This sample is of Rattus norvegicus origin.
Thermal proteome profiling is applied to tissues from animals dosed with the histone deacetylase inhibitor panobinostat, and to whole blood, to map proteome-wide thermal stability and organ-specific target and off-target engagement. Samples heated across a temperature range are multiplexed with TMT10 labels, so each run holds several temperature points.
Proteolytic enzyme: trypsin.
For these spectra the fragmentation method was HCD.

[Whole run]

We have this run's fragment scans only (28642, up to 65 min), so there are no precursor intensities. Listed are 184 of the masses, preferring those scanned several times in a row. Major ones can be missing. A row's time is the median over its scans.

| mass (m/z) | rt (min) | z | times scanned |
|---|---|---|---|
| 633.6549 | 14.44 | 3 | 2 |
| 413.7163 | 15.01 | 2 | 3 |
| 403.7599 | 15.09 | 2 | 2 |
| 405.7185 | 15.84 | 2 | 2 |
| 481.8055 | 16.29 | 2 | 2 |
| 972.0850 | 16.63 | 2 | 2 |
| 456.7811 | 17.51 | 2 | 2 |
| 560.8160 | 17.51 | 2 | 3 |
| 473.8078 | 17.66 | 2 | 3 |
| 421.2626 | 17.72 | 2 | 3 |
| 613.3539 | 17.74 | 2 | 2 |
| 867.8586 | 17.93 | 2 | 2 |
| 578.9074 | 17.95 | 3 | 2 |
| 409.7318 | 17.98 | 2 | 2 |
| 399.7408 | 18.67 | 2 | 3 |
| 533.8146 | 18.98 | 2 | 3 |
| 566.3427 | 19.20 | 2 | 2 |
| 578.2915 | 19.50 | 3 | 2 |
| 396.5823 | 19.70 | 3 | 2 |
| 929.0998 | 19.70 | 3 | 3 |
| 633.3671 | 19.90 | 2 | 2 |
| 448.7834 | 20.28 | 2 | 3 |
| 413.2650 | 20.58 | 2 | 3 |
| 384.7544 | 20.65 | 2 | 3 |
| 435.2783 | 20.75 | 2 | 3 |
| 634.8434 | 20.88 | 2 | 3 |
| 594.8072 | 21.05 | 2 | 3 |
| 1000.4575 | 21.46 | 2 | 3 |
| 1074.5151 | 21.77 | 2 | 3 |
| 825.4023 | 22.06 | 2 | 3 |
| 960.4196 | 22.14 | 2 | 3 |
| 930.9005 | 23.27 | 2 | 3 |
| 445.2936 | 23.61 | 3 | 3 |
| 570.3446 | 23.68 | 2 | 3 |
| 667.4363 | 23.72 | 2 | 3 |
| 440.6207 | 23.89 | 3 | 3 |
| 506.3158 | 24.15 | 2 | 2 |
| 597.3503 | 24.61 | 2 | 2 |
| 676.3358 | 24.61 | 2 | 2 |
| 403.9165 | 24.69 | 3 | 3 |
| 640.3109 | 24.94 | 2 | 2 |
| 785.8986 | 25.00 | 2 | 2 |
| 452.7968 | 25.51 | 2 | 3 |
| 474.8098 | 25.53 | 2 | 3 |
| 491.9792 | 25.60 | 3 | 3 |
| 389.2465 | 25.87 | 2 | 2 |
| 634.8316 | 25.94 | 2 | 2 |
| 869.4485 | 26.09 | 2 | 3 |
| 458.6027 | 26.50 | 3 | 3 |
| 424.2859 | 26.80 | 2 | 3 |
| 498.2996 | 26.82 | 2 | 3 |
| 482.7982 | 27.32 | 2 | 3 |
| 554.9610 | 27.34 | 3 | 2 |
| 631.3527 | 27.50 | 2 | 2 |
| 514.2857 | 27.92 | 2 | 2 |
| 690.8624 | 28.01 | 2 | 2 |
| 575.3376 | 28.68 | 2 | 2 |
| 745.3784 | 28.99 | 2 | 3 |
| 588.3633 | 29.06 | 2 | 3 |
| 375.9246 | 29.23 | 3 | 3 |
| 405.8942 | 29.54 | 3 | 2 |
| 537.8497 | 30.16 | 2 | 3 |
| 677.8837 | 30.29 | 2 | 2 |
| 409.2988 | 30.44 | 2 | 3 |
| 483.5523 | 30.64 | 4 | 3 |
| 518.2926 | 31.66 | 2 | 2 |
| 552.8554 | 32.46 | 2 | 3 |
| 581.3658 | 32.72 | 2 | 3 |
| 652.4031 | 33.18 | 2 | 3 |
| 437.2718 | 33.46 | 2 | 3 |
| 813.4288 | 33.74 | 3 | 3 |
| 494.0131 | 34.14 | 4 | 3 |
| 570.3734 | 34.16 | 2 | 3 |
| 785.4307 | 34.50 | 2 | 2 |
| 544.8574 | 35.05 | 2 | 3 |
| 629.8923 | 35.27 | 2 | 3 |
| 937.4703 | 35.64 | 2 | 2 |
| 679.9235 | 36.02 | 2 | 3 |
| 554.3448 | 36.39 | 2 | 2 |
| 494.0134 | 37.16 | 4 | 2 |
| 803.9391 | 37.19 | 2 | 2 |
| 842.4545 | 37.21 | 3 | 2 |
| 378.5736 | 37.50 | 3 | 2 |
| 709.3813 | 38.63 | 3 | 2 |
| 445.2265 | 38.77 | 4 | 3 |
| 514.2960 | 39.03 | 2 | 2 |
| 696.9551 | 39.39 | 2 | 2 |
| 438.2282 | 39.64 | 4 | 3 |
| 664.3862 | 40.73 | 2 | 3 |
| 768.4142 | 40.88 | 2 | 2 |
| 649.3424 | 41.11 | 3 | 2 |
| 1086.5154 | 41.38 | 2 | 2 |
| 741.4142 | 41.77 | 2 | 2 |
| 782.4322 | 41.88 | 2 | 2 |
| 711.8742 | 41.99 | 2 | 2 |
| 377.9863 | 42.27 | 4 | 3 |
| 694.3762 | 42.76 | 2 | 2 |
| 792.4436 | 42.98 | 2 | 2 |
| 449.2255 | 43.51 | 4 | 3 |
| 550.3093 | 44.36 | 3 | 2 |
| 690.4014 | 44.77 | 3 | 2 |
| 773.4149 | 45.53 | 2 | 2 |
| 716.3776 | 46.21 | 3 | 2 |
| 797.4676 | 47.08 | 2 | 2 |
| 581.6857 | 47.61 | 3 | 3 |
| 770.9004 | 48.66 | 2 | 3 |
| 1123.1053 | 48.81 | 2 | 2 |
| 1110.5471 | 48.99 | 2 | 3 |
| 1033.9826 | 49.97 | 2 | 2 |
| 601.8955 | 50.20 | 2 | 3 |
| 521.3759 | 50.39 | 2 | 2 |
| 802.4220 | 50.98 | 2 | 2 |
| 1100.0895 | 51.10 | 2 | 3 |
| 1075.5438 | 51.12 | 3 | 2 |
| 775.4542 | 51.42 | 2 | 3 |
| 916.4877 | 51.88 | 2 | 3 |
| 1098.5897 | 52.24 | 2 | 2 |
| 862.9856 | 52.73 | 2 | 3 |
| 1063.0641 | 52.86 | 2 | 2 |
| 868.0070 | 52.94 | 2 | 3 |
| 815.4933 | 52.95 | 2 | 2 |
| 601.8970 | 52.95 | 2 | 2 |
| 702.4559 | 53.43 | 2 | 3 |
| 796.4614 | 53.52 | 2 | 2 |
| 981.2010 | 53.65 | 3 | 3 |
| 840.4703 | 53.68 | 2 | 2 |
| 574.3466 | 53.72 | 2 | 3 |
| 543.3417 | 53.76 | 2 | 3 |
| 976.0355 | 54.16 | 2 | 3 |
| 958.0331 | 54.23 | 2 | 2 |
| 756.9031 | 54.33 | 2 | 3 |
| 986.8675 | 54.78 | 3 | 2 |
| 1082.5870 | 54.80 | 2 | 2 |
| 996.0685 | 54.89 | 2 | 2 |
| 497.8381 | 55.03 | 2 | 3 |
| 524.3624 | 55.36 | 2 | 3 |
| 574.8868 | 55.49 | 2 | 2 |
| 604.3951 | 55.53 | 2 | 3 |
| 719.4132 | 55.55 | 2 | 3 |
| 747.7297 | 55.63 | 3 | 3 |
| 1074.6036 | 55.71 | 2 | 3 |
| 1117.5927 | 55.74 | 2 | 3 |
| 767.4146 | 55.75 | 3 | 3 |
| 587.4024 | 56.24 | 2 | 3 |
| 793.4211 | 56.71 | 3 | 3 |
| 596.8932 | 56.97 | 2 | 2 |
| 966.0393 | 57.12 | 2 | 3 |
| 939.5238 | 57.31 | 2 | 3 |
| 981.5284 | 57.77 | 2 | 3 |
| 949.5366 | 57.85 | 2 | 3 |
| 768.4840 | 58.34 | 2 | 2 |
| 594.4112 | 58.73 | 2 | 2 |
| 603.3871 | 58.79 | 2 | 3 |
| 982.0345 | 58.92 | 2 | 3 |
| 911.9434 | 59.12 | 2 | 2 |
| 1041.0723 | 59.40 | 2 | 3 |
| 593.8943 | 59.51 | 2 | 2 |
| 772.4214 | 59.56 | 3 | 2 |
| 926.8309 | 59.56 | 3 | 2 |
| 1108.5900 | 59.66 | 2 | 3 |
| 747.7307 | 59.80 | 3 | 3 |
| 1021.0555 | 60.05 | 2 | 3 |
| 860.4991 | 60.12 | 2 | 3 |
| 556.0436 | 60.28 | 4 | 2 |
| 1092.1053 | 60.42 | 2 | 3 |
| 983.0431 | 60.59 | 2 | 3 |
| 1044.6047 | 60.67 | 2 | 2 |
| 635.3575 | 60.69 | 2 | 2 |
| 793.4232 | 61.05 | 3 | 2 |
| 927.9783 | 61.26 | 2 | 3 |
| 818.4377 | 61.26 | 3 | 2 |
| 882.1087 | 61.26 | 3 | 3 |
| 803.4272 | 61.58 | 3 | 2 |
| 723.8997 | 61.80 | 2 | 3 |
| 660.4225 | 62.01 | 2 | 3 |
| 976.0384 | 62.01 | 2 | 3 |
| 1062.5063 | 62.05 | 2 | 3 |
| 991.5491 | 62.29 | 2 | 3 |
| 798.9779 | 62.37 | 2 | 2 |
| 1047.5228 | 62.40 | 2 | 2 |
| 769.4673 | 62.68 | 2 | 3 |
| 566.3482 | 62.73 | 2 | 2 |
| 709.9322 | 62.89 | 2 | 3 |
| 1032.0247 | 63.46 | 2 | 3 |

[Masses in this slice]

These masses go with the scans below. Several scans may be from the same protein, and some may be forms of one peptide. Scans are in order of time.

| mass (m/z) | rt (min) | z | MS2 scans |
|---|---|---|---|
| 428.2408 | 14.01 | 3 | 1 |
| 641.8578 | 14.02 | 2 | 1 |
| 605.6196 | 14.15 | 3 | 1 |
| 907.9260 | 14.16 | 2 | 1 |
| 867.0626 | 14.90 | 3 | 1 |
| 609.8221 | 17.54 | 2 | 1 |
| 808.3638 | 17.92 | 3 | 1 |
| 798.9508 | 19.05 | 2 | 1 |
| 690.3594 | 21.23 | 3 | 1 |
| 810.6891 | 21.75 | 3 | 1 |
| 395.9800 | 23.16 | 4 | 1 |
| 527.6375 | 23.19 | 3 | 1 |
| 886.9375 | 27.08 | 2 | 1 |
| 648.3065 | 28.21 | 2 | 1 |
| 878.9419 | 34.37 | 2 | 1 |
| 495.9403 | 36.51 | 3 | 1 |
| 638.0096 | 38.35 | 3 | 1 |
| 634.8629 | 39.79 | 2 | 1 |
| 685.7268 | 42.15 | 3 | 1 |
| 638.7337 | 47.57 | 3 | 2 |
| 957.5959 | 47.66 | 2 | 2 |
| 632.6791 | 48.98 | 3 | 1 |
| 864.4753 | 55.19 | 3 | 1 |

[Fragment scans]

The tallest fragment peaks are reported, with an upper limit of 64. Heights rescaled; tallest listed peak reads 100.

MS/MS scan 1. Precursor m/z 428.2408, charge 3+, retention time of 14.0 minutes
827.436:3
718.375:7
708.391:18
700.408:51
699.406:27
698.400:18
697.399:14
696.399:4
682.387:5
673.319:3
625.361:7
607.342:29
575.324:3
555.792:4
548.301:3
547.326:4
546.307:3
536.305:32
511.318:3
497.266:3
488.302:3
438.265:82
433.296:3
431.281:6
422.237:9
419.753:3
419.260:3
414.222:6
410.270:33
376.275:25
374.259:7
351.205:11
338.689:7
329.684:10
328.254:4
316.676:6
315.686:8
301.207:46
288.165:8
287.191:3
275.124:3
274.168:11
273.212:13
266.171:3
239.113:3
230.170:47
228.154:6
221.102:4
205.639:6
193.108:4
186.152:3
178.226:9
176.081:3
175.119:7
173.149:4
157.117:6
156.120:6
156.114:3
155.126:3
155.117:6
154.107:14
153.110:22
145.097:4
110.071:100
Interpreted peaks: 376.275 y1 +K(+229.16) | 536.305 y2 +C(+57.02) | 607.342 y3 +A | 708.391 y4 +T | 301.207 b1 +(+229.16)-A | 438.265 b2 +H | 575.324 b3 +H | 288.165 b3²⁺ | 338.689 b4²⁺ +T | 827.436 y5-H2O | 414.222 y5-H2O²⁺ | 329.684 b4-H2O²⁺ | 273.212 a1 | 410.270 a2 | 547.326 a3 | 422.237 precursor-H2O³⁺ | 221.102 HT-H2O internal | 239.113 HT internal | 275.124 HH internal | 110.071 immonium H | 230.170 whole tag
Proposed peptide: (+229.16)-AHHTAC(+57.02)K(+229.16)
Confidence: 0.99
Competing matches: none
Protein: Protein kinase C and casein kinase substrate in neurons 2 protein (Pacsin2, Q9QY17)

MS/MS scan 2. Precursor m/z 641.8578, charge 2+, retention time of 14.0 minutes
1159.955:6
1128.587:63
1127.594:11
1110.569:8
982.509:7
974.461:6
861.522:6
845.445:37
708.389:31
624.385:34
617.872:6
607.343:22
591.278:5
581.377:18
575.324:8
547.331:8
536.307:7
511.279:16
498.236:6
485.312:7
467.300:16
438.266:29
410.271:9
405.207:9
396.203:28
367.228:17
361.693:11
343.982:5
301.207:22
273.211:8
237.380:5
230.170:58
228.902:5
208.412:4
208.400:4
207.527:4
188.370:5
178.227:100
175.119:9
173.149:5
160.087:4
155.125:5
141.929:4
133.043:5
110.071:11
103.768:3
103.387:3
Same neutral mass as scan 1, in a different charge state and at about the same time. The peaks in common include that scan's b1, b2, b3, y2, y3 and y4.
Interpreted peaks: 536.307 y2 +C(+57.02)K(+229.16) | 607.343 y3 +A | 708.389 y4 +T | 845.445 y5 +H | 982.509 y6 +H | 301.207 b1 +(+229.16)-A | 438.266 b2 +H | 575.324 b3 +H | 273.211 a1 | 410.271 a2 | 547.331 a3 | 110.071 immonium H | 133.043 immonium C(cam) | 230.170 whole tag
Proposed peptide: (+229.16)-AHHTAC(+57.02)K(+229.16)
Confidence: 0.98
Competing matches: none
Protein: Protein kinase C and casein kinase substrate in neurons 2 protein (Pacsin2, Q9QY17)

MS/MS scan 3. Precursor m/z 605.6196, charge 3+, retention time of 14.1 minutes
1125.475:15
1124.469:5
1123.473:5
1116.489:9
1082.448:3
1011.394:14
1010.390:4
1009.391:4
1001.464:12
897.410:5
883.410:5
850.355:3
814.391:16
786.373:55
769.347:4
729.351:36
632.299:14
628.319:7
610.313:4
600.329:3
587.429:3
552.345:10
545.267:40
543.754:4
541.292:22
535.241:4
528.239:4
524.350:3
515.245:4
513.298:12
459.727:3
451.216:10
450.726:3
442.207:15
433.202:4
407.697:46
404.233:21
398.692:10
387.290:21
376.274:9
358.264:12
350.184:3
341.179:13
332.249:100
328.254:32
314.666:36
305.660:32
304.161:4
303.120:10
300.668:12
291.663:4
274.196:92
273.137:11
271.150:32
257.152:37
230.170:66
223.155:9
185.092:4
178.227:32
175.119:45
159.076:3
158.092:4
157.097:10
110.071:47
Interpreted peaks: 175.119 y1 +R | 545.267 y5 | 273.137 y5²⁺ | 632.299 y6 +S | 729.351 y7 +P | 786.373 y8 +G | 1001.464 y10 +SQ | 1116.489 y11 +D | 404.233 b2 +(+229.16)-SS | 541.292 b3 +H | 271.150 b3²⁺ | 628.319 b4 +S | 314.666 b4²⁺ | 350.184 b5²⁺ +A | 814.391 b6 +D | 407.697 b6²⁺ | 451.216 b7²⁺ +S | 515.245 b8²⁺ +Q | 543.754 b9²⁺ +G | 158.092 y1-NH3 | 528.239 y5-NH3 | 769.347 y8-NH3 | 897.410 y9-NH3 | 610.313 b4-H2O | 305.660 b4-H2O²⁺ | 341.179 b5-H2O²⁺ | 398.692 b6-H2O²⁺ | 883.410 b7-H2O | 442.207 b7-H2O²⁺ | 535.241 b9-NH3²⁺ | 513.298 a3 | 600.329 a4 | 157.097 PS-CO internal | 159.076 SA internal | 185.092 PS internal | 110.071 immonium H | 230.170 whole tag
Proposed peptide: (+229.16)-SSHSADSQGPSPSADR
Confidence: 0.99
Competing matches: none
Protein: HPS4, biogenesis of lysosomal organelles complex 3 subunit 2 (Hps4, A0A8J8YPH6)

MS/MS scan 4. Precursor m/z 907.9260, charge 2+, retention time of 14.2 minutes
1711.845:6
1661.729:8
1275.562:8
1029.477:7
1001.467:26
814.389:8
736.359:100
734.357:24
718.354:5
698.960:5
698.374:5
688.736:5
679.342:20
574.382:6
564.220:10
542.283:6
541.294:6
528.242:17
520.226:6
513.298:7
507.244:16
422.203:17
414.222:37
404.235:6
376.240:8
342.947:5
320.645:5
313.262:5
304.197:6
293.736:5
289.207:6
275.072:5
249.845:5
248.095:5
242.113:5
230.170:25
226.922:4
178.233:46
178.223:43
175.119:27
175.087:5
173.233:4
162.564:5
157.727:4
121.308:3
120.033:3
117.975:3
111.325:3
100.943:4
Same neutral mass as scan 3, in a different charge state and at about the same time. Shared peaks include that scan's b2, b3, b6, y1 and y10.
Interpreted peaks: 175.119 y1 +R | 1001.467 y10 | 404.235 b2 +(+229.16)-SS | 541.294 b3 +H | 814.389 b6 +SAD | 1029.477 b8 +SQ | 528.242 y5-NH3 | 289.207 a1 | 376.240 a2 | 513.298 a3 | 230.170 whole tag
Proposed peptide: (+229.16)-SSHSADSQGPSPSADR
Confidence: 0.90
Competing matches: none
Protein: HPS4, biogenesis of lysosomal organelles complex 3 subunit 2 (Hps4, A0A8J8YPH6)

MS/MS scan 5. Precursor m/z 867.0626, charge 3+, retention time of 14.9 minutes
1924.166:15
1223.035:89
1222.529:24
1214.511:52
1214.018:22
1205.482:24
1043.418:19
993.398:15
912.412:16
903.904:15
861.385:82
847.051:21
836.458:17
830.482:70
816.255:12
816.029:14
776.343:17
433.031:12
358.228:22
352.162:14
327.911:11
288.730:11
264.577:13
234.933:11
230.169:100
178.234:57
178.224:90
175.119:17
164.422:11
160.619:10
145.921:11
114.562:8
Interpreted peaks: 175.119 y1 +R | 836.458 y5 | 912.412 y14²⁺ | 358.228 b1 +(+229.16)-Q | 776.343 b4 +C(+57.02)EE | 993.398 b6 +GC(+57.02) | 1205.482 b8 +PD | 903.904 y14-NH3²⁺ | 861.385 precursor-NH3³⁺ | 230.169 whole tag
Proposed peptide: (+229.16)-QC(+57.02)EEGC(+57.02)PDRESGEGC(+57.02)SK(+229.16)R
Confidence: 0.90
Competing matches: none
Protein: 17S U2 SnRNP complex component HTATSF1 (Htatsf1, A6KSQ2)

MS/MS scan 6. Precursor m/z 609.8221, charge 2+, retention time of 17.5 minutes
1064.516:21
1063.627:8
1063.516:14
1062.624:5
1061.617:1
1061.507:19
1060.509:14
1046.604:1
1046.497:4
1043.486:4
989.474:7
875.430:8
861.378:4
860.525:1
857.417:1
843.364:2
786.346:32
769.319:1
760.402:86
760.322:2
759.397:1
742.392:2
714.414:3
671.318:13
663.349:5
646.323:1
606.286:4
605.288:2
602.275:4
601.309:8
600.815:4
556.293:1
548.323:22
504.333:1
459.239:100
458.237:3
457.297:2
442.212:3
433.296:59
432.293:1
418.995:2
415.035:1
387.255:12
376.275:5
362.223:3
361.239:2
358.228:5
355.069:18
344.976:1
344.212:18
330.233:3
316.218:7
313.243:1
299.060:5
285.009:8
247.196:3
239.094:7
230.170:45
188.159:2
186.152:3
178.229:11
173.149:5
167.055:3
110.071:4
Interpreted peaks: 376.275 y1 +K(+229.16) | 433.296 y2 +G | 548.323 y3 +D | 663.349 y4 +D | 760.402 y5 +P | 875.430 y6 +D | 344.212 b1 +(+229.16)-N | 459.239 b2 +D | 556.293 b3 +P | 671.318 b4 +D | 786.346 b5 +D | 843.364 b6 +G | 646.323 y4-NH3 | 742.392 y5-H2O | 857.417 y6-H2O | 442.212 b2-NH3 | 769.319 b5-NH3 | 316.218 a1 | 600.815 precursor-H2O²⁺ | 601.309 precursor-NH3²⁺ | 230.170 whole tag
Proposed peptide: (+229.16)-NDPDDGK(+229.16)
Confidence: 0.99
Competing matches: none
Protein: Embigin (Emb, O88775)

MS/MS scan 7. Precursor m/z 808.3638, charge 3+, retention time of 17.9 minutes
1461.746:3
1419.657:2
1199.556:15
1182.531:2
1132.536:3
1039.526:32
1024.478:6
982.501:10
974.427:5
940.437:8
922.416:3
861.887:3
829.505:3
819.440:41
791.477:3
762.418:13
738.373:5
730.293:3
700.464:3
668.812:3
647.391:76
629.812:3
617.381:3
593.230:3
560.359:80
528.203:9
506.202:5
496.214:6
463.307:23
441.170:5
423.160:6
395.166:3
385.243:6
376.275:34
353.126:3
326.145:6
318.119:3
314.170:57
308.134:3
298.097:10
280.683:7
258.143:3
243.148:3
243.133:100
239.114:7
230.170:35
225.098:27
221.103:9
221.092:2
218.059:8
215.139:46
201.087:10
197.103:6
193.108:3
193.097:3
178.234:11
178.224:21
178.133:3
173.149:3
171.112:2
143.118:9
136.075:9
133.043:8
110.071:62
Interpreted peaks: 376.275 y1 +K(+229.16) | 463.307 y2 +S | 560.359 y3 +P | 280.683 y3²⁺ | 647.391 y4 +S | 762.418 y5 +D | 819.440 y6 +G | 982.501 y7 +Y | 1039.526 y8 +G | 1199.556 y9 +C(+57.02) | 668.812 y10²⁺ +H | 243.133 b2 +LE | 314.170 b3 +A | 738.373 b7 | 940.437 b9 +SD | 1182.531 y9-NH3 | 1419.657 y11-CH4SO | 215.139 a2 | 143.118 AV-CO internal | 171.112 AV internal | 193.097 GY-CO internal | 197.103 SH-CO internal | 201.087 EA internal | 218.059 C(+57.02)G internal | 221.092 GY internal | 221.103 HT-H2O internal | 225.098 SH internal | 239.114 HT internal | 258.143 AVS internal | 298.097 HC(+57.02) internal | 308.134 SHT-H2O internal | 326.145 SHT internal | 441.170 HTSD internal | 110.071 immonium H | 133.043 immonium C(cam) | 136.075 immonium Y | 230.170 whole tag
Proposed peptide: LEAVSHTSDM(+15.99)HC(+57.02)GYGDSPSK(+229.16)
Confidence: 0.98
Competing matches: none
Protein: Adenylyl cyclase-associated protein 1 (Cap1, Q08163)

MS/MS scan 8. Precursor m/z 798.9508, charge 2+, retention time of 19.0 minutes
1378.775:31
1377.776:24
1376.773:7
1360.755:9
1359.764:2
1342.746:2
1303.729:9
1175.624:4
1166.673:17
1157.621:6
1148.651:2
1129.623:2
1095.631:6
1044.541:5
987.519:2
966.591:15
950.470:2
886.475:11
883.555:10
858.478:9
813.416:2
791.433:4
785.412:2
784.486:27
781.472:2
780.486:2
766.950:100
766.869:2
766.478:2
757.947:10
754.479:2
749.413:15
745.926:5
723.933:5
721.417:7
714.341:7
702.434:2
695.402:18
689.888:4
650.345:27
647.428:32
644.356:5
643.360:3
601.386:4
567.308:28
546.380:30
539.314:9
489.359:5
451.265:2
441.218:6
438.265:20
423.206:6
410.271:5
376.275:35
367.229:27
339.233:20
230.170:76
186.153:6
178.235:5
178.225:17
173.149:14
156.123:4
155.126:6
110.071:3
Interpreted peaks: 376.275 y1 +K(+229.16) | 489.359 y2 +L | 546.380 y3 +G | 647.428 y4 +T | 784.486 y5 +H | 883.555 y6 +V | 367.229 b1 +(+229.16)-H | 438.265 b2 +A | 567.308 b3 +E | 714.341 b4 +M(+15.99) | 813.416 b5 +V | 950.470 b6 +H | 766.478 y5-H2O | 966.591 y7-CH4SO | 1095.631 y8-CH4SO | 1166.673 y9-CH4SO | 650.345 b4-CH4SO | 749.413 b5-CH4SO | 886.475 b6-CH4SO | 987.519 b7-CH4SO | 1044.541 b8-CH4SO | 1157.621 b9-CH4SO | 339.233 a1 | 410.271 a2 | 539.314 a3 | 785.412 a5 | 766.950 precursor-CH4SO²⁺ | 110.071 immonium H | 230.170 whole tag
Proposed peptide: (+229.16)-HAEM(+15.99)VHTGLK(+229.16)
Confidence: 0.99
Competing matches: none
Protein: Adenylyl cyclase-associated protein 1 (Cap1, Q08163)

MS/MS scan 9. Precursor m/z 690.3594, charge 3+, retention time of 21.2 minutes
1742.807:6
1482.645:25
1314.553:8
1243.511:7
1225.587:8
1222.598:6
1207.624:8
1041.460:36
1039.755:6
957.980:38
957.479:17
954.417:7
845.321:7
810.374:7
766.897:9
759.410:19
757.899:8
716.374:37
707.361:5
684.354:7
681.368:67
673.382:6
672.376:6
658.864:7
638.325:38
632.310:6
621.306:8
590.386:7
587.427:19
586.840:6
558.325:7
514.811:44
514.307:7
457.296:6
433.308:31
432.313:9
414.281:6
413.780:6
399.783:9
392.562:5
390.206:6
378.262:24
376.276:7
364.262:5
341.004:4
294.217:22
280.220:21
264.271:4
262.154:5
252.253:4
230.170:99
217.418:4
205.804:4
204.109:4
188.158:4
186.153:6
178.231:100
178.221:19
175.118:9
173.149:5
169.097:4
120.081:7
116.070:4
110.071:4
Interpreted peaks: 175.118 y1 +R | 262.154 y2 +S | 390.206 y3 +Q | 638.325 y5 +TF | 810.374 y7 +GD | 954.417 y9 +GS | 1041.460 y10 +S | 1243.511 y12 +SD | 1314.553 y13 +A | 1482.645 y15 +PA | 587.427 b1 +(+229.16)-K(+229.16) | 294.217 b1²⁺ | 378.262 b3²⁺ +PA | 413.780 b4²⁺ +A | 457.296 b5²⁺ +S | 514.811 b6²⁺ +D | 558.325 b7²⁺ +S | 586.840 b8²⁺ +G | 658.864 b10²⁺ +SG | 716.374 b11²⁺ +D | 766.897 b12²⁺ +T | 621.306 y5-NH3 | 757.899 b12-H2O²⁺ | 684.354 precursor-H2O³⁺ | 120.081 immonium F | 230.170 whole tag | 414.281 b4²⁺ iso1
Proposed peptide: (+229.16)-K(+229.16)PAASDSGSGDTFQSR
Confidence: 0.99
Competing matches: none
Protein: Probable ATP-dependent RNA helicase DDX4 (Ddx4, Q64060)

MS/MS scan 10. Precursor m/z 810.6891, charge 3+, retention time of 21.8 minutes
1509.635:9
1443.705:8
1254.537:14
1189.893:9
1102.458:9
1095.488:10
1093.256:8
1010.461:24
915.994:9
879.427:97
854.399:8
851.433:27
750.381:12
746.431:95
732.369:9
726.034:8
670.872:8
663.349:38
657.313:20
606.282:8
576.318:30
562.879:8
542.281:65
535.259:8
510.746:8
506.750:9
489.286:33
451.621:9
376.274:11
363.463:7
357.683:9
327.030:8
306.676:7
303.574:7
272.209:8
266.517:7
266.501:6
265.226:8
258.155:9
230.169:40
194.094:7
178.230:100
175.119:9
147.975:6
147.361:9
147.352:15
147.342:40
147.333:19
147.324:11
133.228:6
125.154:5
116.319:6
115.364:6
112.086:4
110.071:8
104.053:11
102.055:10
Interpreted peaks: 175.119 y1 +R | 606.282 y4 +HFM(+15.99) | 489.286 b3 +(+229.16)-TSA | 576.318 b4 +S | 663.349 b5 +S | 750.381 b6 +S | 879.427 b7 +E | 1010.461 b8 +M | 1254.537 b10 +ED | 258.155 y2-CH4SO | 542.281 y4-CH4SO | 657.313 y5-CH4SO | 732.369 b6-H2O | 851.433 a7 | 102.055 immonium E | 104.053 immonium M | 110.071 immonium H | 112.086 immonium R-NH3 | 230.169 whole tag
Proposed peptide: (+229.16)-TSASSSEMEDGPSGRDHFM(+15.99)R as its M+1 isotope
Confidence: 0.80
Competing matches: (+229.16)-TSASSSEMEDGPSGRDH(+15.99)FMR as its M+1 isotope (0.05)
The site of the modification is ambiguous.
Protein: Probable ATP-dependent RNA helicase DDX4 (Ddx4, Q64060)

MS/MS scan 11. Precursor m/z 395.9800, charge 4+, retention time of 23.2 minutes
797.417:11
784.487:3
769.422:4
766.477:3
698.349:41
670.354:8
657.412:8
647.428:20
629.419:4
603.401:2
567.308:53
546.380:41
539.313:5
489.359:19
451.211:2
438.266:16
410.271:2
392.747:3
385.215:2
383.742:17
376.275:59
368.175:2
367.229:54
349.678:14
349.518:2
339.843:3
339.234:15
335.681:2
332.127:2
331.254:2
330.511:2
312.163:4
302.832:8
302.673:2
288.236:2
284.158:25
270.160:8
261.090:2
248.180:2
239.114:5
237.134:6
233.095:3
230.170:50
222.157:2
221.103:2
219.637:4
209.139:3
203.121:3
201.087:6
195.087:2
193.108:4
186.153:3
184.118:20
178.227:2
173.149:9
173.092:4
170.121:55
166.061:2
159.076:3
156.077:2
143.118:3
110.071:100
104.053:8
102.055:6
Relative to scan 8, this peptide measures about 16.00 Da lighter. Shared peaks include that scan's b1, b2, b3, y1, y2, y3, y4 and y5. Shifted by that mass: scan 8's b4 to 698.349, b5 to 797.417.
Interpreted peaks: 376.275 y1 +K(+229.16) | 489.359 y2 +L | 546.380 y3 +G | 647.428 y4 +T | 784.487 y5 +H | 392.747 y5²⁺ | 367.229 b1 +(+229.16)-H | 184.118 b1²⁺ | 438.266 b2 +A | 219.637 b2²⁺ | 567.308 b3 +E | 284.158 b3²⁺ | 698.349 b4 +M | 349.678 b4²⁺ | 797.417 b5 +V | 312.163 b6³⁺ +H | 629.419 y4-H2O | 766.477 y5-H2O | 383.742 y5-H2O²⁺ | 339.234 a1 | 410.271 a2 | 539.313 a3 | 670.354 a4 | 769.422 a5 | 159.076 TG internal | 173.092 AE-CO internal | 201.087 AE internal | 209.139 VH-CO internal | 221.103 HT-H2O internal | 233.095 EM-CO internal | 237.134 VH internal | 239.114 HT internal | 261.090 EM internal | 332.127 AEM internal | 368.175 MVH internal | 102.055 immonium E | 104.053 immonium M | 110.071 immonium H | 230.170 whole tag
Proposed peptide: (+229.16)-HAEMVHTGLK(+229.16)
Confidence: 0.99
Competing matches: none
Protein: Adenylyl cyclase-associated protein 1 (Cap1, Q08163)

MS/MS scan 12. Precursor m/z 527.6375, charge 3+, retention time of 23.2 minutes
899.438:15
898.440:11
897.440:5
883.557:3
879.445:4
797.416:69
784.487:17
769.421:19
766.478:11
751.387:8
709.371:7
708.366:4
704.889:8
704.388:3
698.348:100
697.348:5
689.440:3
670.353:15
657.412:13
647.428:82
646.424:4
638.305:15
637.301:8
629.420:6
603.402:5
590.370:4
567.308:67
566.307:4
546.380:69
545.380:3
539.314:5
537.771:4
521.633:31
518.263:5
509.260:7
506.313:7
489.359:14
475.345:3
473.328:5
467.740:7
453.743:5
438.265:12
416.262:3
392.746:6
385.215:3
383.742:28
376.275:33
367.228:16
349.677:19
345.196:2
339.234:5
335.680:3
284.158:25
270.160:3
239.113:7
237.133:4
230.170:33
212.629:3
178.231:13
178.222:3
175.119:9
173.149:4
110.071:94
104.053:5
Same neutral mass as scan 11, at another charge and at about the same time. The peaks in common include scan 11's b4²⁺, b5, y1, y2, y3, y4, y5 and y5²⁺.
Interpreted peaks: 376.275 y1 +K(+229.16) | 489.359 y2 +L | 546.380 y3 +G | 647.428 y4 +T | 784.487 y5 +H | 392.746 y5²⁺ | 883.557 y6 +V | 367.228 b1 +(+229.16)-H | 438.265 b2 +A | 567.308 b3 +E | 284.158 b3²⁺ | 698.348 b4 +M | 349.677 b4²⁺ | 797.416 b5 +V | 467.740 b6²⁺ +H | 518.263 b7²⁺ +T | 629.420 y4-H2O | 766.478 y5-H2O | 383.742 y5-H2O²⁺ | 509.260 b7-H2O²⁺ | 537.771 b8-H2O²⁺ | 339.234 a1 | 539.314 a3 | 670.353 a4 | 769.421 a5 | 521.633 precursor-H2O³⁺ | 237.133 VH internal | 239.113 HT internal | 104.053 immonium M | 110.071 immonium H | 230.170 whole tag
Proposed peptide: (+229.16)-HAEMVHTGLK(+229.16)
Confidence: 0.99
Competing matches: none
Protein: Adenylyl cyclase-associated protein 1 (Cap1, Q08163)

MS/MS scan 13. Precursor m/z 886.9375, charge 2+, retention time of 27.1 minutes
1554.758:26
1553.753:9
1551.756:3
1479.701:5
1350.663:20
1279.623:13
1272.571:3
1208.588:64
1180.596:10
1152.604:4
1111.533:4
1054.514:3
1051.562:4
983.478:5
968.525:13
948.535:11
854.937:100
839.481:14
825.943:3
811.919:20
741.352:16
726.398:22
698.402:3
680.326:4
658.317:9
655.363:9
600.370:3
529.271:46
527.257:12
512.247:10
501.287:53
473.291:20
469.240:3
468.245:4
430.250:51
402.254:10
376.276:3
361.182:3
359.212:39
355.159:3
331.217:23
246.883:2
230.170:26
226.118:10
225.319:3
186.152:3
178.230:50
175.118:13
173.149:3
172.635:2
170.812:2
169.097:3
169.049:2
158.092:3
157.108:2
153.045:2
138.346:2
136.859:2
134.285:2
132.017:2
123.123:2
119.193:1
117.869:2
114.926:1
Interpreted peaks: 175.118 y1 +R | 361.182 y3 +GE | 529.271 y5 +PA | 658.317 y6 +E | 359.212 b1 +(+229.16)-E | 430.250 b2 +A | 501.287 b3 +A | 655.363 b5 +PG | 726.398 b6 +A | 839.481 b7 +L | 968.525 b8 +E | 157.108 y1-H2O | 158.092 y1-NH3 | 512.247 y5-NH3 | 741.352 y7-CH4SO | 983.478 y9-CH4SO | 1054.514 y10-CH4SO | 1111.533 y11-CH4SO | 1208.588 y12-CH4SO | 1279.623 y13-CH4SO | 1350.663 y14-CH4SO | 1051.562 b9-CH4SO | 1180.596 b10-CH4SO | 331.217 a1 | 402.254 a2 | 473.291 a3 | 698.402 a6 | 854.937 precursor-CH4SO²⁺ | 169.097 AP internal | 226.118 APG internal | 355.159 EPAG internal | 468.245 PGALE internal | 230.170 whole tag
Proposed peptide: (+229.16)-EAAPGALEM(+15.99)EPAGER
Confidence: 0.99
Competing matches: none
Protein: Hepatoma-derived growth factor variant (Hdgfl1, Q7TNX5)

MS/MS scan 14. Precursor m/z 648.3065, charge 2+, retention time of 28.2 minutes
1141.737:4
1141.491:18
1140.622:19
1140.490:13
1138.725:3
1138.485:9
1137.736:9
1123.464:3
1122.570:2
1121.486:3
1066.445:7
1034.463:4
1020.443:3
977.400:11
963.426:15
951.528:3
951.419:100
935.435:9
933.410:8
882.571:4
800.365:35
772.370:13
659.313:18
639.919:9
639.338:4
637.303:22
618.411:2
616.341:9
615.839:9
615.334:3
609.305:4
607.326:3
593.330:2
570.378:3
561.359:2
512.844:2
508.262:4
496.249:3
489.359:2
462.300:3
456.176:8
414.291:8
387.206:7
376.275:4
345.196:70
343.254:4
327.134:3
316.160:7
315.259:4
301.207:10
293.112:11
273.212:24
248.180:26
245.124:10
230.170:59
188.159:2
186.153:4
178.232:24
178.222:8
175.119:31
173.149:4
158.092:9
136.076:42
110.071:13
Interpreted peaks: 175.119 y1 +R | 496.249 y4 +YAS | 659.313 y5 +Y | 951.419 y7 +YE | 345.196 b1 +(+229.16)-N(+0.98) | 508.262 b2 +Y | 637.303 b3 +E | 800.365 b4 +Y | 963.426 b5 +Y | 1034.463 b6 +A | 1121.486 b7 +S | 158.092 y1-NH3 | 245.124 y2-NH3 | 316.160 y3-NH3 | 933.410 y7-H2O | 609.305 a3 | 772.370 a4 | 935.435 a5 | 293.112 YE internal | 327.134 YY internal | 456.176 YEY internal | 136.076 immonium Y | 230.170 whole tag
Proposed peptide: (+229.16)-N(+0.98)YEYYASR
Confidence: 0.99
Competing matches: none
Protein: 3'(2'),5'-bisphosphate nucleotidase 1 (Bpnt1, Q9Z1N4)

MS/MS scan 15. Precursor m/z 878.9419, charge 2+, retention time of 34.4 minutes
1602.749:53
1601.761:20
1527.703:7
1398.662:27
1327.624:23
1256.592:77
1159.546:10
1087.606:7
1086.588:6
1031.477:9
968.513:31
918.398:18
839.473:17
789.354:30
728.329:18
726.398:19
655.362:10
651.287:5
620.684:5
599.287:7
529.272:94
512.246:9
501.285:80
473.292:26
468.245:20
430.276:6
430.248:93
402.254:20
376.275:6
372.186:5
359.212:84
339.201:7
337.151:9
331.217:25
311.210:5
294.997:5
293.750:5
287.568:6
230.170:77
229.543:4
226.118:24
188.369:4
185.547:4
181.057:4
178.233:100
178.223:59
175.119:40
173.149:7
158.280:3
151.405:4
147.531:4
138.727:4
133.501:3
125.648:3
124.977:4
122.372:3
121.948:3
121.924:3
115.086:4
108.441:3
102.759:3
Against scan 13, the neutral mass is about 15.99 Da lighter. Shared peaks include that scan's b2, b3, b5, b6, b7, b8, y1 and y5.
Interpreted peaks: 175.119 y1 +R | 529.272 y5 | 789.354 y7 +ME | 918.398 y8 +E | 1031.477 y9 +L | 1159.546 y11 +GA | 1256.592 y12 +P | 1327.624 y13 +A | 1398.662 y14 +A | 359.212 b1 +(+229.16)-E | 430.248 b2 +A | 501.285 b3 +A | 655.362 b5 +PG | 726.398 b6 +A | 839.473 b7 +L | 968.513 b8 +E | 512.246 y5-NH3 | 331.217 a1 | 402.254 a2 | 473.292 a3 | 226.118 APG internal | 339.201 PGAL internal | 468.245 PGALE internal | 599.287 PGALEM internal | 230.170 whole tag
Proposed peptide: (+229.16)-EAAPGALEMEPAGER
Confidence: 0.99
Competing matches: none
Protein: Hepatoma-derived growth factor variant (Hdgfl1, Q7TNX5)

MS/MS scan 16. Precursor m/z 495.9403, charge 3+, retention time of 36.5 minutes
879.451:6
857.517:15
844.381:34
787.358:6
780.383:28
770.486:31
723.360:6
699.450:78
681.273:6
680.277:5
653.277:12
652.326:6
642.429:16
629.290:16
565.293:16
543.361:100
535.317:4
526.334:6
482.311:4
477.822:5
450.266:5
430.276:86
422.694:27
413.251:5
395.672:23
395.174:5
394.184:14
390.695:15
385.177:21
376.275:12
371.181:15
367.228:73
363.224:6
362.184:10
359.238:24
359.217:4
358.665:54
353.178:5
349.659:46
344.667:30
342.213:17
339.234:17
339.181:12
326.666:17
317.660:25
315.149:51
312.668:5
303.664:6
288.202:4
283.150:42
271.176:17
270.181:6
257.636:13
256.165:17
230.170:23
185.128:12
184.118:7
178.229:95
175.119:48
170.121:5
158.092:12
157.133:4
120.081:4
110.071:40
Interpreted peaks: 175.119 y1 +R | 288.202 y2 +L | 359.238 y3 +A | 430.276 y4 +A | 543.361 y5 +L | 642.429 y6 +V | 699.450 y7 +G | 770.486 y8 +A | 857.517 y9 +S | 367.228 b1 +(+229.16)-H | 184.118 b1²⁺ | 257.636 b2²⁺ +M(+15.99) | 629.290 b3 +N(+0.98) | 315.149 b3²⁺ | 358.665 b4²⁺ +S | 787.358 b5 +A | 394.184 b5²⁺ | 844.381 b6 +G | 422.694 b6²⁺ | 158.092 y1-NH3 | 271.176 y2-NH3 | 342.213 y3-NH3 | 413.251 y4-NH3 | 526.334 y5-NH3 | 450.266 b2-CH4SO | 565.293 b3-CH4SO | 652.326 b4-CH4SO | 349.659 b4-H2O²⁺ | 723.360 b5-CH4SO | 385.177 b5-H2O²⁺ | 780.383 b6-CH4SO | 879.451 b7-CH4SO | 339.234 a1 | 157.133 LA-CO internal | 185.128 LA internal | 256.165 LAA internal | 270.181 GVL internal | 110.071 immonium H | 230.170 whole tag
Proposed peptide: (+229.16)-HM(+15.99)N(+0.98)SAGVLAALR
Confidence: 0.99
Competing matches: none
Protein: 3'(2'),5'-bisphosphate nucleotidase 1 (Bpnt1, Q9Z1N4)

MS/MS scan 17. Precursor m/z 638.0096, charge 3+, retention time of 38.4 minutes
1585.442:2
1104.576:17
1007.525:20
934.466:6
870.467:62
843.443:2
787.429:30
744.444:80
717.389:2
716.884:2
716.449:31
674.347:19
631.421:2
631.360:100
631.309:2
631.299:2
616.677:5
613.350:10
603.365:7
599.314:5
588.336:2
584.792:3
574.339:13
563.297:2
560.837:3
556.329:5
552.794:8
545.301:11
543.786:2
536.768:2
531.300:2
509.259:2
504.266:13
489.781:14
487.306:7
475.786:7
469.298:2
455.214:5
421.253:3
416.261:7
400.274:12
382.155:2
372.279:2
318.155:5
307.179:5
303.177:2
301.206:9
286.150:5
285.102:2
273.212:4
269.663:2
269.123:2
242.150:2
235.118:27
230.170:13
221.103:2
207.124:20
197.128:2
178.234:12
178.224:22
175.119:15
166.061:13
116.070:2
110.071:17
Interpreted peaks: 175.119 y1 +R | 303.177 y2 +Q | 416.261 y3 +L | 545.301 y4 +E | 674.347 y5 +E | 787.429 y6 +I | 934.466 y7 +M(+15.99) | 584.792 y9²⁺ +PH | 301.206 b1 +(+229.16)-A | 400.274 b2 +V | 487.306 b3 +S | 574.339 b4 +S | 631.360 b5 +G | 744.444 b6 +L | 489.781 b8²⁺ +PH | 563.297 b9²⁺ +M(+15.99) | 286.150 y2-NH3 | 870.467 y7-CH4SO | 1007.525 y8-CH4SO | 1104.576 y9-CH4SO | 552.794 y9-CH4SO²⁺ | 469.298 b3-H2O | 556.329 b4-H2O | 613.350 b5-H2O | 273.212 a1 | 372.279 a2 | 603.365 a5 | 716.449 a6 | 616.677 precursor-CH4SO³⁺ | 207.124 PH-CO internal | 235.118 PH internal | 242.150 LQ internal | 285.102 HM(+15.99) internal | 382.155 PHM(+15.99) internal | 110.071 immonium H | 230.170 whole tag
Proposed peptide: (+229.16)-AVSSGLPHM(+15.99)IEELQR
Confidence: 0.99
Competing matches: none
Protein: Cullin 2 (Cul2, D4A0H4)

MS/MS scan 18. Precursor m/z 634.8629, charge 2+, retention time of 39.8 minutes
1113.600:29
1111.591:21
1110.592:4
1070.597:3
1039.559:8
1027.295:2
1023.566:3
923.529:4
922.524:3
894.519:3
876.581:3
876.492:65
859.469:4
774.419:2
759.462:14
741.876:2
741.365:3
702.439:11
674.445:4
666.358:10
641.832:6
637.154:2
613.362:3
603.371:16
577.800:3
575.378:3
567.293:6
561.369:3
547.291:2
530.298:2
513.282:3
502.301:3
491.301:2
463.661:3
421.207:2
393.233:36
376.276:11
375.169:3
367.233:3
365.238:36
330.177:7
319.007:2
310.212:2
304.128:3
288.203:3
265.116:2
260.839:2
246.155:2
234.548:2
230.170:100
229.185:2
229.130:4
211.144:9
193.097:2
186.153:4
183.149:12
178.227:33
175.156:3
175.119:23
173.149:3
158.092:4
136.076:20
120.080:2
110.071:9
Interpreted peaks: 175.119 y1 +R | 246.155 y2 +A | 567.293 y5 +GYT | 666.358 y6 +V | 876.492 y8 +PI | 393.233 b1 +(+229.16)-Y | 603.371 b3 +PI | 702.439 b4 +V | 759.462 b5 +G | 922.524 b6 +Y | 1023.566 b7 +T | 158.092 y1-NH3 | 229.130 y2-NH3 | 330.177 y3-NH3 | 859.469 y8-NH3 | 365.238 a1 | 575.378 a3 | 674.445 a4 | 183.149 PI-CO internal | 211.144 PI internal | 265.116 YT internal | 310.212 PIV internal | 367.233 PIVG internal | 421.207 VGYT internal | 530.298 PIVGY internal | 136.076 immonium Y | 230.170 whole tag
Proposed peptide: (+229.16)-YPIVGYTAR
Confidence: 0.99
Competing matches: none
Protein: Neudesin (Nenf, Q6IUR5)

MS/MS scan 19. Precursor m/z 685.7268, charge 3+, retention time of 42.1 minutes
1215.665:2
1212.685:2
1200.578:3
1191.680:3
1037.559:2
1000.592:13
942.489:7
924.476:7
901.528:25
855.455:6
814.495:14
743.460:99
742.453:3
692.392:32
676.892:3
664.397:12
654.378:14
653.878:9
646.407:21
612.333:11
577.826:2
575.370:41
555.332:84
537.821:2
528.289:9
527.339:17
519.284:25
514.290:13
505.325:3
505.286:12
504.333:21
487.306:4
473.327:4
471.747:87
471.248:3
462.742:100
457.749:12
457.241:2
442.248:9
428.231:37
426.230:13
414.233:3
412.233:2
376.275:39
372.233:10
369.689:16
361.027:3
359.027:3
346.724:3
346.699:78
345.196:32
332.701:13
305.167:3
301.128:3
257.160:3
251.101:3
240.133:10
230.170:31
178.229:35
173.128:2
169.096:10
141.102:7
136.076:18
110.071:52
Interpreted peaks: 376.275 y1 +K(+229.16) | 504.333 y2 +Q | 575.370 y3 +A | 646.407 y4 +A | 743.460 y5 +P | 372.233 y5²⁺ | 814.495 y6 +A | 901.528 y7 +S | 1000.592 y8 +V | 345.196 b1 +(+229.16)-D | 442.248 b2 +P | 555.332 b3 +L | 692.392 b4 +H | 346.699 b4²⁺ | 855.455 b5 +Y | 428.231 b5²⁺ | 942.489 b6 +S | 471.747 b6²⁺ | 528.289 b7²⁺ +I | 577.826 b8²⁺ +V | 487.306 y2-NH3 | 924.476 b6-H2O | 462.742 b6-H2O²⁺ | 1037.559 b7-H2O | 519.284 b7-H2O²⁺ | 612.333 b9-H2O²⁺ | 527.339 a3 | 664.397 a4 | 141.102 AP-CO internal | 169.096 AP internal | 240.133 APA internal | 251.101 YS internal | 301.128 HY internal | 110.071 immonium H | 136.076 immonium Y | 230.170 whole tag
Proposed peptide: (+229.16)-DPLHYSIVSAPAAQK(+229.16)
Confidence: 0.99
Competing matches: none
Protein: D-glutamate cyclase, mitochondrial (Dglucy, D4A9W3)

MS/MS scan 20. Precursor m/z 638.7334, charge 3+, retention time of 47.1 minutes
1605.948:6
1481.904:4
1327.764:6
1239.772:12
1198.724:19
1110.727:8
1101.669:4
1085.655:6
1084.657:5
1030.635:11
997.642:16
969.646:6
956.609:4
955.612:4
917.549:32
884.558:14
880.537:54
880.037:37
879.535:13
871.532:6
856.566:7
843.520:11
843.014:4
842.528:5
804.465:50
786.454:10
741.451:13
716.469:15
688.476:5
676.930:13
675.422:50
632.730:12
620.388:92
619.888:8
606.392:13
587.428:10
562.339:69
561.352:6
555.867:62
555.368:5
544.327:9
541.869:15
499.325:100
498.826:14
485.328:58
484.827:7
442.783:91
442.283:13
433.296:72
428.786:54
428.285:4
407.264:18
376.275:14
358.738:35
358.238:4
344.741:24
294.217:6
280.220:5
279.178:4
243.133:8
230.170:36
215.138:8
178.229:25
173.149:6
Interpreted peaks: 376.275 y1 +K(+229.16) | 433.296 y2 +G | 562.339 y3 +E | 675.422 y4 +L | 804.465 y5 +E | 917.549 y6 +L | 1030.635 y7 +L | 1101.669 y8 +A | 1198.724 y9 +P | 1327.764 y10 +E | 587.428 b1 +(+229.16)-K(+229.16) | 294.217 b1²⁺ | 716.469 b2 +E | 358.738 b2²⁺ | 407.264 b3²⁺ +P | 884.558 b4 +A | 442.783 b4²⁺ | 997.642 b5 +L | 499.325 b5²⁺ | 1110.727 b6 +L | 555.867 b6²⁺ | 1239.772 b7 +E | 620.388 b7²⁺ | 676.930 b8²⁺ +L | 1481.904 b9 +E | 741.451 b9²⁺ | 544.327 y3-H2O | 786.454 y5-H2O | 688.476 a2 | 856.566 a4 | 969.646 a5 | 632.730 precursor-H2O³⁺ | 215.138 LE-CO internal | 243.133 LE internal | 230.170 whole tag
Proposed peptide: (+229.16)-K(+229.16)EPALLELEGK(+229.16)
Confidence: 0.99
Competing matches: none
Protein: Adenylyl cyclase-associated protein 1 (Cap1, Q08163)

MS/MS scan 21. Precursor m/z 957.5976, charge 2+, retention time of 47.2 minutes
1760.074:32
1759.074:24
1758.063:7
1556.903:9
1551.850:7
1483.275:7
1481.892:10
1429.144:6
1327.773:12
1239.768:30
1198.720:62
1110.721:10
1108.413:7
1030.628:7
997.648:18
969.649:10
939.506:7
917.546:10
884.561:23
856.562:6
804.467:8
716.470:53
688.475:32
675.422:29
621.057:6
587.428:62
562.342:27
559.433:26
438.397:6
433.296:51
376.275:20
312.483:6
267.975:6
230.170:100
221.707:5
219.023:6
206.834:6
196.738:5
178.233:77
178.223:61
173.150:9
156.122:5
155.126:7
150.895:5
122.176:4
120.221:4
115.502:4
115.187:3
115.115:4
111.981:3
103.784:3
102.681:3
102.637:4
Same neutral mass as scan 20, at another charge and at about the same time. Shared peaks include scan 20's y2, y3, y4, y5, y6, y7, y9 and y10.
Interpreted peaks: 376.275 y1 +K(+229.16) | 433.296 y2 +G | 562.342 y3 +E | 675.422 y4 +L | 804.467 y5 +E | 917.546 y6 +L | 1030.628 y7 +L | 1198.720 y9 +PA | 1327.773 y10 +E | 587.428 b1 +(+229.16)-K(+229.16) | 716.470 b2 +E | 884.561 b4 +PA | 997.648 b5 +L | 1110.721 b6 +L | 1239.768 b7 +E | 1481.892 b9 +LE | 559.433 a1 | 688.475 a2 | 856.562 a4 | 969.649 a5 | 230.170 whole tag
Proposed peptide: (+229.16)-K(+229.16)EPALLELEGK(+229.16)
Confidence: 0.99
Competing matches: none
Protein: Adenylyl cyclase-associated protein 1 (Cap1, Q08163)

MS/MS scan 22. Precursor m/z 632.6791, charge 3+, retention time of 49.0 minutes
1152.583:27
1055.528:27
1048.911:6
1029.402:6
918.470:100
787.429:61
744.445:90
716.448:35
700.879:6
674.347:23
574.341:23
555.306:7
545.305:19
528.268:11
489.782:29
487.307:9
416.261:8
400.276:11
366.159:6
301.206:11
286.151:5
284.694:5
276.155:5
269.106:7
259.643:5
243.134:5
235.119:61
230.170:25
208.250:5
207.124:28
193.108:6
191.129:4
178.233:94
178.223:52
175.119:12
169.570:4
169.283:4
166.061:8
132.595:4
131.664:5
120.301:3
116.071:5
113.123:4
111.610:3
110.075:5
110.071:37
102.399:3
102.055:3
Compared with scan 17, the neutral mass is about 15.99 Da lighter. Shared peaks include scan 17's b4, b6, b8²⁺, y1, y3, y4, y5 and y6. Shifted by that mass, divided by the ion's charge: that scan's b9²⁺ to 555.306, y7 to 918.470.
Interpreted peaks: 175.119 y1 +R | 416.261 y3 +LQ | 545.305 y4 +E | 674.347 y5 +E | 787.429 y6 +I | 918.470 y7 +M | 1055.528 y8 +H | 528.268 y8²⁺ | 1152.583 y9 +P | 301.206 b1 +(+229.16)-A | 400.276 b2 +V | 487.307 b3 +S | 574.341 b4 +S | 744.445 b6 +GL | 489.782 b8²⁺ +PH | 555.306 b9²⁺ +M | 286.151 y2-NH3 | 716.448 a6 | 207.124 PH-CO internal | 235.119 PH internal | 243.134 IE internal | 269.106 HM internal | 366.159 PHM internal | 102.055 immonium E | 110.071 immonium H | 230.170 whole tag
Proposed peptide: (+229.16)-AVSSGLPHMIEELQR
Confidence: 0.99
Competing matches: none
Protein: Cullin 2 (Cul2, D4A0H4)

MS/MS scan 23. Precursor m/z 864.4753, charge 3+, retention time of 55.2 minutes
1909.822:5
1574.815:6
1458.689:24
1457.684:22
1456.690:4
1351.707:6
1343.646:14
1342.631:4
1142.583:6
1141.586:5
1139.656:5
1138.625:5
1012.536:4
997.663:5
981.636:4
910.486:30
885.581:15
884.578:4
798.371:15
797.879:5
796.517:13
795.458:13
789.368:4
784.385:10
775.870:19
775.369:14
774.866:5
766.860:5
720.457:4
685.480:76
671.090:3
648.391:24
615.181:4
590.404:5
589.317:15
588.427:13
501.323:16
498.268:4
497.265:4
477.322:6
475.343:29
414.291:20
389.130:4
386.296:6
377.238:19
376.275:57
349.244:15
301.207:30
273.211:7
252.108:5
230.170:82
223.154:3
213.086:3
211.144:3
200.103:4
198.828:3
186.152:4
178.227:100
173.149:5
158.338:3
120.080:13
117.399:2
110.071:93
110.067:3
Interpreted peaks: 376.275 y1 +K(+229.16) | 475.343 y2 +V | 588.427 y3 +L | 685.480 y4 +P | 884.578 y6 +AQ | 997.663 y7 +L | 301.207 b1 +(+229.16)-A | 414.291 b2 +I | 501.323 b3 +S | 648.391 b4 +F | 795.458 b5 +F | 910.486 b6 +D | 1342.631 b10 | 1456.690 b11 +N | 796.517 y5-NH3 | 273.211 a1 | 386.296 a2 | 200.103 AQ internal | 211.144 PL internal | 252.108 NH internal | 110.071 immonium H | 120.080 immonium F | 230.170 whole tag | 885.581 y6 iso1 | 1343.646 b10 iso1 | 1457.684 b11 iso1 | 1458.689 b11 iso2
Proposed peptide: (+229.16)-AISFFDTESDNHLAQPLVK(+229.16) as its M+1 isotope
Confidence: 0.90
Competing matches: none
Protein: Probable ATP-dependent RNA helicase DDX4 (Ddx4, Q64060)

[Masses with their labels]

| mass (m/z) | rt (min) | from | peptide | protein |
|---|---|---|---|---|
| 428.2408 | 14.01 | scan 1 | (+229.16)-AHHTAC(+57.02)K(+229.16) | Pacsin2 |
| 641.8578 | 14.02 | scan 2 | (+229.16)-AHHTAC(+57.02)K(+229.16) | Pacsin2 |
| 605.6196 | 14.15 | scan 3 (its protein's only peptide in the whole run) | (+229.16)-SSHSADSQGPSPSADR | Hps4 (rests on one peptide) |
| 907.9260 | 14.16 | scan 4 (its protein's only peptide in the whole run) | (+229.16)-SSHSADSQGPSPSADR | Hps4 (rests on one peptide) |
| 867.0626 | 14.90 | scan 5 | (+229.16)-QC(+57.02)EEGC(+57.02)PDRESGEGC(+57.02)SK(+229.16)R | Htatsf1 |
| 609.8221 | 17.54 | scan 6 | (+229.16)-NDPDDGK(+229.16) | Emb |
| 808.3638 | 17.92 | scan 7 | LEAVSHTSDM(+15.99)HC(+57.02)GYGDSPSK(+229.16) | Cap1 |
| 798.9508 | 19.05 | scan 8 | (+229.16)-HAEM(+15.99)VHTGLK(+229.16) | Cap1 |
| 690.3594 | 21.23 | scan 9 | (+229.16)-K(+229.16)PAASDSGSGDTFQSR | Ddx4 |
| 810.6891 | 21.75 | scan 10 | (+229.16)-TSASSSEMEDGPSGRDHFM(+15.99)R as its M+1 isotope (site uncertain) | Ddx4 |
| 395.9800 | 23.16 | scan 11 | (+229.16)-HAEMVHTGLK(+229.16) | Cap1 |
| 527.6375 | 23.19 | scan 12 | (+229.16)-HAEMVHTGLK(+229.16) | Cap1 |
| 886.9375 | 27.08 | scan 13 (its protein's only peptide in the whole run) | (+229.16)-EAAPGALEM(+15.99)EPAGER | Hdgfl1 (rests on one peptide) |
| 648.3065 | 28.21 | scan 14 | (+229.16)-N(+0.98)YEYYASR | Bpnt1 |
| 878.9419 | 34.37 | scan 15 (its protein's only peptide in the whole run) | (+229.16)-EAAPGALEMEPAGER | Hdgfl1 (rests on one peptide) |
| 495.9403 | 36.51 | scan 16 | (+229.16)-HM(+15.99)N(+0.98)SAGVLAALR | Bpnt1 |
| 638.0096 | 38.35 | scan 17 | (+229.16)-AVSSGLPHM(+15.99)IEELQR | Cul2 |
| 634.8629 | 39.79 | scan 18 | (+229.16)-YPIVGYTAR | Nenf |
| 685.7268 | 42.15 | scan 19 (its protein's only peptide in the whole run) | (+229.16)-DPLHYSIVSAPAAQK(+229.16) | Dglucy (rests on one peptide) |
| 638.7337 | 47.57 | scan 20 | (+229.16)-K(+229.16)EPALLELEGK(+229.16) | Cap1 |
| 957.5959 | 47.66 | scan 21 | (+229.16)-K(+229.16)EPALLELEGK(+229.16) | Cap1 |
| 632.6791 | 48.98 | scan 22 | (+229.16)-AVSSGLPHMIEELQR | Cul2 |
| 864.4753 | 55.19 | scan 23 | (+229.16)-AISFFDTESDNHLAQPLVK(+229.16) as its M+1 isotope | Ddx4 |

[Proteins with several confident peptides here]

- Scans 7, 8, 11, 12, 20 and 21: 3 peptides of Adenylyl cyclase-associated protein 1 (Cap1, Q08163). These scans cover residues 18-37, 71-80 and 316-326 of its 474 residues.
- Scans 9, 10 and 23: 3 peptides of Probable ATP-dependent RNA helicase DDX4 (Ddx4, Q64060). These scans cover residues 39-58, 173-188 and 625-643 of its 713 residues.
- Scans 14 and 16: 2 peptides of 3'(2'),5'-bisphosphate nucleotidase 1 (Bpnt1, Q9Z1N4). These scans cover residues 278-297 of its 308 residues.